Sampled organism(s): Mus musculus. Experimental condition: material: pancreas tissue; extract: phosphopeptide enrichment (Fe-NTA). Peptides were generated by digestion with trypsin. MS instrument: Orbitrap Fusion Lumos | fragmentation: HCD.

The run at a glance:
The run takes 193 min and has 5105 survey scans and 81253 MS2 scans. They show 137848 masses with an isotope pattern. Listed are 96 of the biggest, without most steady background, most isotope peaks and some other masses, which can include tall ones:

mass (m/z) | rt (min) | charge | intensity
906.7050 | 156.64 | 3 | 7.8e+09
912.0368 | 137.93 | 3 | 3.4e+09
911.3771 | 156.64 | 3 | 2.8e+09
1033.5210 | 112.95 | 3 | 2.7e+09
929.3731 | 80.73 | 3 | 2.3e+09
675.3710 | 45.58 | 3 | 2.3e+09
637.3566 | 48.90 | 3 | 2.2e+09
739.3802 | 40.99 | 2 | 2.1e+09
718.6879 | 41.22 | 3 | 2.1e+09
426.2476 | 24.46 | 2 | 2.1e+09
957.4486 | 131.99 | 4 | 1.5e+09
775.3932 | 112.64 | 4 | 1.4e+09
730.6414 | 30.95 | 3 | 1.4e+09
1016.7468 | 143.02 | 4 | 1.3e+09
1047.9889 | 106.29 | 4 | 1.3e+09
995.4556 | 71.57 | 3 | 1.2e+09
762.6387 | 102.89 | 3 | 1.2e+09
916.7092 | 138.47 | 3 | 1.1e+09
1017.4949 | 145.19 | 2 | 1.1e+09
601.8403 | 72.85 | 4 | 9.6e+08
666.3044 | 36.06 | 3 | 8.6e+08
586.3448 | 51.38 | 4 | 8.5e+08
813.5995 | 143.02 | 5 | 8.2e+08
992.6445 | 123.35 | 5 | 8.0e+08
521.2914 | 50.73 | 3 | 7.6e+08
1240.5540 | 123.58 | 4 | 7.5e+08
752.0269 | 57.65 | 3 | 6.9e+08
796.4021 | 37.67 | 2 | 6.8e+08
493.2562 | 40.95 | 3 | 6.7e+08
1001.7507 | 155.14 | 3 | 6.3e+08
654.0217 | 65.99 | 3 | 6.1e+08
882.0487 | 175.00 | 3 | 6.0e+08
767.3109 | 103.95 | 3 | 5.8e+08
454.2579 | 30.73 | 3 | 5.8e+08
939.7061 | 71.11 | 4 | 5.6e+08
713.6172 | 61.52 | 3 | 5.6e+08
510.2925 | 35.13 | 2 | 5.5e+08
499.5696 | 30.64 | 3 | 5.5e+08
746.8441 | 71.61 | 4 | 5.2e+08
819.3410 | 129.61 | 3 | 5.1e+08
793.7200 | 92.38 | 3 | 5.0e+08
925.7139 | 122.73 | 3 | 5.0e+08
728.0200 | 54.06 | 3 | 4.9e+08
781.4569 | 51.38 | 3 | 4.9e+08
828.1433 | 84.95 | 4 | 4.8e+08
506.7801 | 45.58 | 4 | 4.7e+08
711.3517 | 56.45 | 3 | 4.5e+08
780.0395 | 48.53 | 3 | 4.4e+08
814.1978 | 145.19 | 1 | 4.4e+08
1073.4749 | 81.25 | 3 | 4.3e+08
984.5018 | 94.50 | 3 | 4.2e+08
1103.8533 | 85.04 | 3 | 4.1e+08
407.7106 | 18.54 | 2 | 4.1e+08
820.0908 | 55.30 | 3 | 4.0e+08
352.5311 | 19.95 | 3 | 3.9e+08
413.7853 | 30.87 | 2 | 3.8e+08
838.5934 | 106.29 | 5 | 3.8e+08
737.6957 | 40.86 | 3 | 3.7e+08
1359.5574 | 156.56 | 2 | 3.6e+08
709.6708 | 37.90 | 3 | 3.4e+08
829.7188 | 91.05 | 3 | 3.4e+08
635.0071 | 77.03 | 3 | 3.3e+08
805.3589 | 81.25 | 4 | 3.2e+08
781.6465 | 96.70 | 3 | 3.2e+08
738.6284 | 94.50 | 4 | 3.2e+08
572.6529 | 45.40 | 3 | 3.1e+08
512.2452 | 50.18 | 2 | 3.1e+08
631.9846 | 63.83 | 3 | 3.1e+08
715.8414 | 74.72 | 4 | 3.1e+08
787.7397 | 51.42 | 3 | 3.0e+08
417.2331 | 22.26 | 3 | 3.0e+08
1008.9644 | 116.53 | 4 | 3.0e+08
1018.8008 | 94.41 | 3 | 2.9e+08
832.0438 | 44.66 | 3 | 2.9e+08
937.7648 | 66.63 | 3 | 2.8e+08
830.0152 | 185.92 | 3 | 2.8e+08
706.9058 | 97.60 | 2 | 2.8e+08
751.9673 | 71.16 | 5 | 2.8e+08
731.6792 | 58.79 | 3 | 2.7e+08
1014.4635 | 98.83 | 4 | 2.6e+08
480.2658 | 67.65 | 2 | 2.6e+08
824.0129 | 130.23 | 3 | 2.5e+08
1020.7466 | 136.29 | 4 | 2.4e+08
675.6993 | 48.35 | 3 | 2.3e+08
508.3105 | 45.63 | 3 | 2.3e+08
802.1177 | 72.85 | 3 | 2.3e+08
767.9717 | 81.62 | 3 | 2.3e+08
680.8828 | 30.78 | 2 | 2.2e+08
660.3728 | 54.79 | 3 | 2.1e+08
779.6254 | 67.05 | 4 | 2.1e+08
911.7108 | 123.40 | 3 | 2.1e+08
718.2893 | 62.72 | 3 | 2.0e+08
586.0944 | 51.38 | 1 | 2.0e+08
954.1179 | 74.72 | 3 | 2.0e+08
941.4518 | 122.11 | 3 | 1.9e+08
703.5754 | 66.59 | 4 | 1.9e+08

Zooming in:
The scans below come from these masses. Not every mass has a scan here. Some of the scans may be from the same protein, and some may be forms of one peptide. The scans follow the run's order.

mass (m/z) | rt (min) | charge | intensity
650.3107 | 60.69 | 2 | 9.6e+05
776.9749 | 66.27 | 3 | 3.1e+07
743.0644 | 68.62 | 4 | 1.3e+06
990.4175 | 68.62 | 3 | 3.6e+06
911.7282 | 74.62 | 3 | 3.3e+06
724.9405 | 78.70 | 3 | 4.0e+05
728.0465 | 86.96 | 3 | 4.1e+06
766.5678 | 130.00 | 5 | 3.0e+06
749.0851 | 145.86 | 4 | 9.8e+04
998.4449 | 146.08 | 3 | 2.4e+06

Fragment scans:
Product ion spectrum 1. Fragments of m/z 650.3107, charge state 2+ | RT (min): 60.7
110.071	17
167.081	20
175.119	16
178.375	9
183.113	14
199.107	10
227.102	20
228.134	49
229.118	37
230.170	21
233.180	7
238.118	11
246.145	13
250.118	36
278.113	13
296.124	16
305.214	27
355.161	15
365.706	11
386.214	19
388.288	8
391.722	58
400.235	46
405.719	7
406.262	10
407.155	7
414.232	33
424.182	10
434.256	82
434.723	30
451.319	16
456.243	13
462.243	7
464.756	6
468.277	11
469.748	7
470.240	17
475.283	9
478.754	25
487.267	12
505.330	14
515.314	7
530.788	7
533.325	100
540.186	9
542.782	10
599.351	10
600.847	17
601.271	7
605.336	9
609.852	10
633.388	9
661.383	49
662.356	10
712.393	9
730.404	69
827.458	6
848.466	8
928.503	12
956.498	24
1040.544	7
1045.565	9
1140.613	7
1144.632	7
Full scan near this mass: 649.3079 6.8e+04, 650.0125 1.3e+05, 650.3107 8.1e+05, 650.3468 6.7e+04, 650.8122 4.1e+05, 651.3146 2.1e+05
Putative peptide: (tmtpro)-EVQS(ph)PEQV - 0.99
Explained peaks:
110.071	17	n/a
167.081	20	n/a
175.119	16	n/a
178.375	9	n/a
183.113	14	n/a
199.107	10	n/a
227.102	20	n/a
228.134	49	y2-H2O
229.118	37	y2-NH3
230.170	21	n/a
233.180	7	n/a
238.118	11	n/a
246.145	13	y2
250.118	36	n/a
278.113	13	n/a
296.124	16	n/a
305.214	27	tag ion
355.161	15	int(PEQ)
365.706	11	n/a
386.214	19	n/a
388.288	8	n/a
391.722	58	n/a
400.235	46	n/a
405.719	7	n/a
406.262	10	a1
407.155	7	n/a
414.232	33	n/a
424.182	10	n/a
434.256	82	b1
434.723	30	n/a
451.319	16	n/a
456.243	13	n/a
462.243	7	n/a
464.756	6	n/a
468.277	11	n/a
469.748	7	n/a
470.240	17	n/a
475.283	9	n/a
478.754	25	n/a
487.267	12	n/a
505.330	14	a2
515.314	7	b2-H2O
530.788	7	n/a
533.325	100	b2
540.186	9	n/a
542.782	10	n/a
599.351	10	n/a
600.847	17	n/a
601.271	7	n/a
605.336	9	n/a
609.852	10	n/a
633.388	9	a3
661.383	49	b3
662.356	10	n/a
712.393	9	n/a
730.404	69	b4-H3PO4
827.458	6	b5-H3PO4
848.466	8	n/a
928.503	12	n/a
956.498	24	b6-H3PO4
1040.544	7	n/a
1045.565	9	n/a
1140.613	7	n/a
1144.632	7	n/a

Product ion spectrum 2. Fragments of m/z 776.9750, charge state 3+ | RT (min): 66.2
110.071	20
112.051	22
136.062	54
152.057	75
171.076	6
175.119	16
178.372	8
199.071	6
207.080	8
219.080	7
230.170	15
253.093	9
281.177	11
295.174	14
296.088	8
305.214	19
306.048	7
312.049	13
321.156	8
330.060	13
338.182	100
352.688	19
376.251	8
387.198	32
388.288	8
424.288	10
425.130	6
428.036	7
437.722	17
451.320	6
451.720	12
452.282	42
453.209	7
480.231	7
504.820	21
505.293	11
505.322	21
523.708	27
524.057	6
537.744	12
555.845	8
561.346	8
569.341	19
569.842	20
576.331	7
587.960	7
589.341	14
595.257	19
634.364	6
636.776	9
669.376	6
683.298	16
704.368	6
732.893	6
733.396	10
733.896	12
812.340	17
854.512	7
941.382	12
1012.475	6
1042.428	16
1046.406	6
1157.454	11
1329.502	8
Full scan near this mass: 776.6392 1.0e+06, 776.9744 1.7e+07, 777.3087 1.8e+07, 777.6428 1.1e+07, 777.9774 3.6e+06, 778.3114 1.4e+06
Putative peptide: (tmtpro)-FHDS(ph)EGDDTEETEDYR - 0.99
Explained peaks:
110.071	20	imm H
112.051	22	n/a
136.062	54	n/a
152.057	75	n/a
171.076	6	n/a
175.119	16	y1
178.372	8	n/a
199.071	6	n/a
207.080	8	n/a
219.080	7	n/a
230.170	15	n/a
253.093	9	int(HD)
281.177	11	n/a
295.174	14	b2 2+
296.088	8	n/a
305.214	19	tag ion
306.048	7	n/a
312.049	13	n/a
321.156	8	y2-NH3
330.060	13	n/a
338.182	100	y2
352.688	19	b3 2+
376.251	8	n/a
387.198	32	b4-H3PO4 2+
388.288	8	n/a
424.288	10	a1
425.130	6	n/a
428.036	7	n/a
437.722	17	n/a
451.320	6	n/a
451.720	12	b5-H3PO4 2+
452.282	42	b1
453.209	7	y3
480.231	7	b6-H3PO4 2+
504.820	21	n/a
505.293	11	n/a
505.322	21	n/a
523.708	27	n/a
524.057	6	n/a
537.744	12	b7-H3PO4 2+
555.845	8	n/a
561.346	8	a2
569.341	19	n/a
569.842	20	n/a
576.331	7	n/a
587.960	7	n/a
589.341	14	b2
595.257	19	b8-H3PO4 2+
634.364	6	n/a
636.776	9	n/a
669.376	6	n/a
683.298	16	y5
704.368	6	b3
732.893	6	n/a
733.396	10	n/a
733.896	12	n/a
812.340	17	y6
854.512	7	n/a
941.382	12	y7
1012.475	6	n/a
1042.428	16	y8
1046.406	6	n/a
1157.454	11	y9
1329.502	8	y11

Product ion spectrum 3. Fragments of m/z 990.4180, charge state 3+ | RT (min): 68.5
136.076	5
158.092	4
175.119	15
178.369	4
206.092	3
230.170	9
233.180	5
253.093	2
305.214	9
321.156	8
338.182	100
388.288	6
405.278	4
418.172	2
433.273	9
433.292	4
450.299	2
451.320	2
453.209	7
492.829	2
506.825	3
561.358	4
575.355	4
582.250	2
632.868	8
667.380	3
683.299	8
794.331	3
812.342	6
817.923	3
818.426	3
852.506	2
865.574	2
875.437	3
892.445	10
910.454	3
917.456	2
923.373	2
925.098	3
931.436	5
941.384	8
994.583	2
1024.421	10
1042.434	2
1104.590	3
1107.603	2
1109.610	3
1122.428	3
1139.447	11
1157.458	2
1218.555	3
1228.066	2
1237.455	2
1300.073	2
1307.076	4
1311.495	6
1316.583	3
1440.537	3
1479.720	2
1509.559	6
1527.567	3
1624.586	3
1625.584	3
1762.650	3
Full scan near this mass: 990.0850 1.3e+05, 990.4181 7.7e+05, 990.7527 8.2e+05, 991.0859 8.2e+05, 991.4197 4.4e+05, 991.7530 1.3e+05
Relative to scan 2, this peptide measures about 640.33 Da heavier. Shared peaks include that scan's y1, y2, y3, y5, y6 and y7.
Putative peptide: (tmtpro)-QK(tmtpro)FHDS(ph)EGDDT(ph)EETEDYR - 0.99
Explained peaks:
136.076	5	imm Y
158.092	4	y1-NH3
175.119	15	y1
178.369	4	n/a
206.092	3	n/a
230.170	9	n/a
233.180	5	n/a
253.093	2	int(HD)
305.214	9	tag ion
321.156	8	y2-NH3
338.182	100	y2
388.288	6	n/a
405.278	4	a1
418.172	2	n/a
433.273	9	b1
433.292	4	b2 2+
450.299	2	n/a
451.320	2	n/a
453.209	7	y3
492.829	2	n/a
506.825	3	b3 2+
561.358	4	n/a
575.355	4	b4 2+
582.250	2	y4
632.868	8	b5 2+
667.380	3	b6-H3PO4 2+
683.299	8	y5
794.331	3	y6-H2O
812.342	6	y6
817.923	3	b9-H3PO4 2+
818.426	3	b9-H3PO4 2+ isotope
852.506	2	n/a
865.574	2	b2
875.437	3	b10-H3PO4 2+
892.445	10	n/a
910.454	3	n/a
917.456	2	n/a
923.373	2	y7-H2O
925.098	3	n/a
931.436	5	n/a
941.384	8	y7
994.583	2	n/a
1024.421	10	y8-H3PO4
1042.434	2	n/a
1104.590	3	n/a
1107.603	2	n/a
1109.610	3	n/a
1122.428	3	n/a
1139.447	11	y9-H3PO4
1157.458	2	n/a
1218.555	3	n/a
1228.066	2	n/a
1237.455	2	n/a
1300.073	2	n/a
1307.076	4	n/a
1311.495	6	y11-H3PO4
1316.583	3	n/a
1440.537	3	y12-H3PO4
1479.720	2	n/a
1509.559	6	n/a
1527.567	3	n/a
1624.586	3	n/a
1625.584	3	n/a
1762.650	3	n/a

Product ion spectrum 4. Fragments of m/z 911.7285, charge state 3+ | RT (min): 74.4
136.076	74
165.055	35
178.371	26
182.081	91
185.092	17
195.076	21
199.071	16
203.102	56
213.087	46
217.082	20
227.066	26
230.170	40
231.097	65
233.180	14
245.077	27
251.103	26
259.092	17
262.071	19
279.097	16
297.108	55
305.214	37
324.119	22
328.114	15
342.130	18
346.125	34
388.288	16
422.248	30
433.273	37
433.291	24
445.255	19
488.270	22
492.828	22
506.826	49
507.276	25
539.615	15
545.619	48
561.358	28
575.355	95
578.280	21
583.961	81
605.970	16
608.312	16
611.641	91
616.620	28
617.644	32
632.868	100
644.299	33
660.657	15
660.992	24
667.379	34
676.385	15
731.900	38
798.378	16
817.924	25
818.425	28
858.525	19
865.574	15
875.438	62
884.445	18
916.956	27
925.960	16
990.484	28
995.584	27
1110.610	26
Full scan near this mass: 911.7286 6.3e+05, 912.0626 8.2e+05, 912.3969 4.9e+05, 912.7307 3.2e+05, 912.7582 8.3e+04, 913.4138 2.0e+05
Compared with scan 3, the neutral mass is about 236.07 Da lighter. The peaks in common include that scan's b1, b2, b2 2+, b3 2+, b4 2+ and b5 2+.
Putative peptide: (tmtpro)-QK(tmtpro)FHDS(ph)EGDDTEETEDY - 0.99
Explained peaks:
136.076	74	imm Y
165.055	35	n/a
178.371	26	n/a
182.081	91	y1
185.092	17	n/a
195.076	21	n/a
199.071	16	n/a
203.102	56	n/a
213.087	46	n/a
217.082	20	n/a
227.066	26	n/a
230.170	40	n/a
231.097	65	n/a
233.180	14	n/a
245.077	27	n/a
251.103	26	n/a
259.092	17	n/a
262.071	19	n/a
279.097	16	y2-H2O
297.108	55	y2
305.214	37	tag ion
324.119	22	n/a
328.114	15	int(DTE-H2O)
342.130	18	n/a
346.125	34	int(DTE)
388.288	16	n/a
422.248	30	n/a
433.273	37	b1
433.291	24	b2 2+
445.255	19	n/a
488.270	22	n/a
492.828	22	n/a
506.826	49	b3 2+
507.276	25	n/a
539.615	15	n/a
545.619	48	n/a
561.358	28	n/a
575.355	95	b4 2+
578.280	21	n/a
583.961	81	n/a
605.970	16	n/a
608.312	16	n/a
611.641	91	n/a
616.620	28	n/a
617.644	32	n/a
632.868	100	b5 2+
644.299	33	n/a
660.657	15	n/a
660.992	24	n/a
667.379	34	b6-H3PO4 2+
676.385	15	n/a
731.900	38	b7-H3PO4 2+
798.378	16	n/a
817.924	25	b9-H3PO4 2+
818.425	28	b9-H3PO4 2+ isotope
858.525	19	n/a
865.574	15	b2
875.438	62	b10-H3PO4 2+
884.445	18	n/a
916.956	27	n/a
925.960	16	b11-H3PO4 2+
990.484	28	b12-H3PO4 2+
995.584	27	n/a
1110.610	26	n/a

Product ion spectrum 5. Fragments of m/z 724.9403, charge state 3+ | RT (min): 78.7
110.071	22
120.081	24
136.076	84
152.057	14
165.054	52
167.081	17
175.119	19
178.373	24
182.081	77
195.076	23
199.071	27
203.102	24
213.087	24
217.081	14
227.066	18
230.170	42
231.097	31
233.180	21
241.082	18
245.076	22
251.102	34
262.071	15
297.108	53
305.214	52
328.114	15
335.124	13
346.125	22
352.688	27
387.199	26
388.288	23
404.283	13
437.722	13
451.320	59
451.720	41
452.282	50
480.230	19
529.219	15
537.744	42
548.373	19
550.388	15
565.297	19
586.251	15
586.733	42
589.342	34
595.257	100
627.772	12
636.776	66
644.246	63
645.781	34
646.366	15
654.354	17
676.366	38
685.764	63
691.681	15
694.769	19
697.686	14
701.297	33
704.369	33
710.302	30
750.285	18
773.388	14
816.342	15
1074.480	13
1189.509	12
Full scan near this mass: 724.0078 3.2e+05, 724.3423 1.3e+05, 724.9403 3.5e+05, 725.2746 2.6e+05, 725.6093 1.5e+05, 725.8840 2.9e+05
Against scan 2, this peptide measures about 156.10 Da lighter. Recurring here: scan 2's b1, b2, b3 and b3 2+. Moved by the same mass: that scan's y2 to 182.081 (y1 here), y3 to 297.108 (y2 here).
Putative peptide: (tmtpro)-FHDS(ph)EGDDTEETEDY - 0.99
Explained peaks:
110.071	22	imm H
120.081	24	imm F
136.076	84	imm Y
152.057	14	n/a
165.054	52	n/a
167.081	17	n/a
175.119	19	n/a
178.373	24	n/a
182.081	77	y1
195.076	23	n/a
199.071	27	int(DT-H2O)
203.102	24	int(TE-CO)
213.087	24	int(TE-H2O)
217.081	14	int(DT)
227.066	18	int(ED-H2O)
230.170	42	n/a
231.097	31	int(TE)
233.180	21	n/a
241.082	18	n/a
245.076	22	int(ED)
251.102	34	n/a
262.071	15	n/a
297.108	53	y2
305.214	52	tag ion
328.114	15	int(DTE-H2O)
335.124	13	n/a
346.125	22	int(DTE)
352.688	27	b3 2+
387.199	26	b4-H3PO4 2+
388.288	23	n/a
404.283	13	n/a
437.722	13	n/a
451.320	59	n/a
451.720	41	b5-H3PO4 2+
452.282	50	b1
480.230	19	b6-H3PO4 2+
529.219	15	b6 2+
537.744	42	b7-H3PO4 2+
548.373	19	n/a
550.388	15	n/a
565.297	19	n/a
586.251	15	n/a
586.733	42	b7 2+
589.342	34	b2
595.257	100	b8-H3PO4 2+
627.772	12	n/a
636.776	66	n/a
644.246	63	b8 2+
645.781	34	b9-H3PO4 2+
646.366	15	n/a
654.354	17	n/a
676.366	38	n/a
685.764	63	b9-H2O 2+
691.681	15	n/a
694.769	19	b9 2+
697.686	14	n/a
701.297	33	n/a
704.369	33	b3
710.302	30	b10-H3PO4 2+
750.285	18	b10-H2O 2+
773.388	14	b4-H3PO4
816.342	15	n/a
1074.480	13	b7-H3PO4
1189.509	12	b8-H3PO4

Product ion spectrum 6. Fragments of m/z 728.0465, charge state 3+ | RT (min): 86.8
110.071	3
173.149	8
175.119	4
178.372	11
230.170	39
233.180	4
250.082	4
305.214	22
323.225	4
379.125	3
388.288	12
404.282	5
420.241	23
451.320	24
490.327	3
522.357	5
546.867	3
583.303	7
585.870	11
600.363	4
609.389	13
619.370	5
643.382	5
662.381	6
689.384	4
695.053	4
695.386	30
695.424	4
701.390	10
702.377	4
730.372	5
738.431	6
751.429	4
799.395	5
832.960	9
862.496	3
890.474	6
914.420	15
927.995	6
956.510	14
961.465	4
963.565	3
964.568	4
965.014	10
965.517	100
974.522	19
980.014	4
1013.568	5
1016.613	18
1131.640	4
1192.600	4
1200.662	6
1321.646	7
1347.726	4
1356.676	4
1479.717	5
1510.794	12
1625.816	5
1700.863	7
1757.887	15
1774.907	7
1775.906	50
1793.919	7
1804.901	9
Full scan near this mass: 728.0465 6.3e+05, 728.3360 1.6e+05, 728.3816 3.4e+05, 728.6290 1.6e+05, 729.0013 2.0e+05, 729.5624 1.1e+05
Putative peptide: (tmtpro)-DYFS(ph)DK(tmtpro)ESAK(tmtpro) - 0.99
Explained peaks:
110.071	3	n/a
173.149	8	n/a
175.119	4	n/a
178.372	11	n/a
230.170	39	n/a
233.180	4	n/a
250.082	4	n/a
305.214	22	tag ion
323.225	4	n/a
379.125	3	n/a
388.288	12	n/a
404.282	5	n/a
420.241	23	b1
451.320	24	y1
490.327	3	n/a
522.357	5	y2
546.867	3	n/a
583.303	7	b2
585.870	11	y5 2+
600.363	4	n/a
609.389	13	y3
619.370	5	n/a
643.382	5	y6 2+
662.381	6	n/a
689.384	4	n/a
695.053	4	n/a
695.386	30	precursor-H3PO4 3+
695.424	4	n/a
701.390	10	n/a
702.377	4	a3
730.372	5	b3
738.431	6	y4
751.429	4	y8-H3PO4 2+
799.395	5	b4-H3PO4
832.960	9	y9-H3PO4 2+
862.496	3	n/a
890.474	6	n/a
914.420	15	b5-H3PO4
927.995	6	n/a
956.510	14	n/a
961.465	4	n/a
963.565	3	n/a
964.568	4	n/a
965.014	10	n/a
965.517	100	n/a
974.522	19	n/a
980.014	4	n/a
1013.568	5	n/a
1016.613	18	n/a
1131.640	4	n/a
1192.600	4	n/a
1200.662	6	n/a
1321.646	7	n/a
1347.726	4	n/a
1356.676	4	n/a
1479.717	5	n/a
1510.794	12	n/a
1625.816	5	n/a
1700.863	7	n/a
1757.887	15	n/a
1774.907	7	n/a
1775.906	50	n/a
1793.919	7	n/a
1804.901	9	n/a

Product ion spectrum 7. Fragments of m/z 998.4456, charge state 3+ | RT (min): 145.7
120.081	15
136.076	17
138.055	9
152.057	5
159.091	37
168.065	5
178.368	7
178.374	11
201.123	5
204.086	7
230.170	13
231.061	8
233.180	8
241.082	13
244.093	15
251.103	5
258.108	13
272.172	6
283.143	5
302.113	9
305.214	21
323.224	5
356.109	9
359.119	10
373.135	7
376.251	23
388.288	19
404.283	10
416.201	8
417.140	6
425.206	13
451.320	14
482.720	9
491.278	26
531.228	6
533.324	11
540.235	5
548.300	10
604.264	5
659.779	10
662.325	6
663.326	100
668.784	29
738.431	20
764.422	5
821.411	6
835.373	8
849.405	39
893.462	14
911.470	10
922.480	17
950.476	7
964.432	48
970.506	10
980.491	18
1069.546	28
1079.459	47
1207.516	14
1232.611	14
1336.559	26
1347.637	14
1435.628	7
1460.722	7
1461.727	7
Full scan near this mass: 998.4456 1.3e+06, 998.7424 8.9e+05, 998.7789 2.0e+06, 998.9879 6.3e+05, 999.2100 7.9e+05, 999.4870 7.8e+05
Putative peptide: (tmtpro)-ADGDWDDQEVLDYFS(ph)DK(tmtpro)ESA - 0.95
Explained peaks:
120.081	15	imm F
136.076	17	imm Y
138.055	9	n/a
152.057	5	n/a
159.091	37	imm W
168.065	5	n/a
178.368	7	n/a
178.374	11	n/a
201.123	5	n/a
204.086	7	n/a
230.170	13	n/a
231.061	8	int(DD)
233.180	8	n/a
241.082	13	n/a
244.093	15	int(DQ)
251.103	5	n/a
258.108	13	int(QE)
272.172	6	n/a
283.143	5	n/a
302.113	9	int(DW)
305.214	21	tag ion
323.224	5	n/a
356.109	9	n/a
359.119	10	int(DDQ)
373.135	7	int(DQE)
376.251	23	b1
388.288	19	n/a
404.283	10	n/a
416.201	8	n/a
417.140	6	int(DWD)
425.206	13	n/a
451.320	14	n/a
482.720	9	n/a
491.278	26	b2
531.228	6	n/a
533.324	11	n/a
540.235	5	n/a
548.300	10	b3
604.264	5	n/a
659.779	10	n/a
662.325	6	n/a
663.326	100	b4
668.784	29	n/a
738.431	20	y4
764.422	5	n/a
821.411	6	a5
835.373	8	n/a
849.405	39	b5
893.462	14	n/a
911.470	10	n/a
922.480	17	y6-H3PO4
950.476	7	n/a
964.432	48	b6
970.506	10	n/a
980.491	18	n/a
1069.546	28	y7-H3PO4
1079.459	47	b7
1207.516	14	b8
1232.611	14	y8-H3PO4
1336.559	26	b9
1347.637	14	y9-H3PO4
1435.628	7	b10
1460.722	7	y10-H3PO4
1461.727	7	y10-H3PO4 isotope

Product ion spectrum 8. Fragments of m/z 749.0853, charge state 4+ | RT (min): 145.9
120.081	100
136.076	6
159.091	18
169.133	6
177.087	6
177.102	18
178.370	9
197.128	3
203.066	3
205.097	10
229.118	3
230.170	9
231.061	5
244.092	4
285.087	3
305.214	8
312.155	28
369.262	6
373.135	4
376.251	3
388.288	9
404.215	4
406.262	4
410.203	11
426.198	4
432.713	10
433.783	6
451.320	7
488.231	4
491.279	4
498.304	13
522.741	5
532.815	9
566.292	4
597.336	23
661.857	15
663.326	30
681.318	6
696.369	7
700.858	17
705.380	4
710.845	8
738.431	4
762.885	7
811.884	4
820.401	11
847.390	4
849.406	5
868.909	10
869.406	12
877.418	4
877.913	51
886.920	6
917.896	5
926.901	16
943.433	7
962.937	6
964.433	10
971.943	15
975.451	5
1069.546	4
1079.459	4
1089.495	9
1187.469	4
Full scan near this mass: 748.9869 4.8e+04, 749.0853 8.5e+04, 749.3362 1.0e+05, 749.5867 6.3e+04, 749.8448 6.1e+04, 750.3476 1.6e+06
Same neutral mass as scan 7, in a different charge state and at about the same time. The peaks in common include scan 7's b1, b2, b4, b5, b6, b7 and y4.
Putative peptide: (tmtpro)-ADGDWDDQEVLDYFS(ph)DK(tmtpro)ESA - 0.75 / (tmtpro)-ADGDWDDQEVLDY(ph)FSDK(tmtpro)ESA - 0.15
The doubt is over which residue is modified.
Explained peaks, taking the likeliest candidate:
120.081	100	imm F
136.076	6	imm Y
159.091	18	imm W
169.133	6	n/a
177.087	6	y2
177.102	18	n/a
178.370	9	n/a
197.128	3	n/a
203.066	3	n/a
205.097	10	n/a
229.118	3	n/a
230.170	9	n/a
231.061	5	n/a
244.092	4	n/a
285.087	3	n/a
305.214	8	tag ion
312.155	28	n/a
369.262	6	n/a
373.135	4	int(DQE)
376.251	3	b1
388.288	9	n/a
404.215	4	n/a
406.262	4	n/a
410.203	11	n/a
426.198	4	n/a
432.713	10	n/a
433.783	6	n/a
451.320	7	n/a
488.231	4	n/a
491.279	4	b2
498.304	13	n/a
522.741	5	n/a
532.815	9	n/a
566.292	4	n/a
597.336	23	n/a
661.857	15	n/a
663.326	30	b4
681.318	6	n/a
696.369	7	n/a
700.858	17	n/a
705.380	4	n/a
710.845	8	n/a
738.431	4	y4
762.885	7	n/a
811.884	4	n/a
820.401	11	n/a
847.390	4	n/a
849.406	5	b5
868.909	10	n/a
869.406	12	n/a
877.418	4	n/a
877.913	51	n/a
886.920	6	n/a
917.896	5	n/a
926.901	16	n/a
943.433	7	n/a
962.937	6	n/a
964.433	10	b6
971.943	15	n/a
975.451	5	n/a
1069.546	4	y7-H3PO4
1079.459	4	b7
1089.495	9	n/a
1187.469	4	n/a

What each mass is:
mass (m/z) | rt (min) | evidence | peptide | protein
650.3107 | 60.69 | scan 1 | (tmtpro)-EVQS(ph)PEQV | Bclaf1
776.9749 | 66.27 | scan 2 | (tmtpro)-FHDS(ph)EGDDTEETEDYR | Bclaf1
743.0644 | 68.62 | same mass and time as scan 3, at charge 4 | (tmtpro)-QK(tmtpro)FHDS(ph)EGDDT(ph)EETEDYR | Bclaf1
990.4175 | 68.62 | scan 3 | (tmtpro)-QK(tmtpro)FHDS(ph)EGDDT(ph)EETEDYR | Bclaf1
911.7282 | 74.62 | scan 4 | (tmtpro)-QK(tmtpro)FHDS(ph)EGDDTEETEDY | Bclaf1
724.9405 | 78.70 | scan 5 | (tmtpro)-FHDS(ph)EGDDTEETEDY | Bclaf1
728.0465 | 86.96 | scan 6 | (tmtpro)-DYFS(ph)DK(tmtpro)ESAK(tmtpro) | Bclaf1
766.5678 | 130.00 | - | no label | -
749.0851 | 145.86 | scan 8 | (tmtpro)-ADGDWDDQEVLDYFS(ph)DK(tmtpro)ESA (site uncertain) | Bclaf1
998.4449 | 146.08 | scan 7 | (tmtpro)-ADGDWDDQEVLDYFS(ph)DK(tmtpro)ESA | Bclaf1

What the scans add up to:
- Scans 1, 2, 3, 4, 5, 6, 7 and 8: 7 peptides of Bcl-2-associated transcription factor 1 (Bclaf1, Q8K019). These scans cover residues 369-407 and 491-498 of its 919 residues.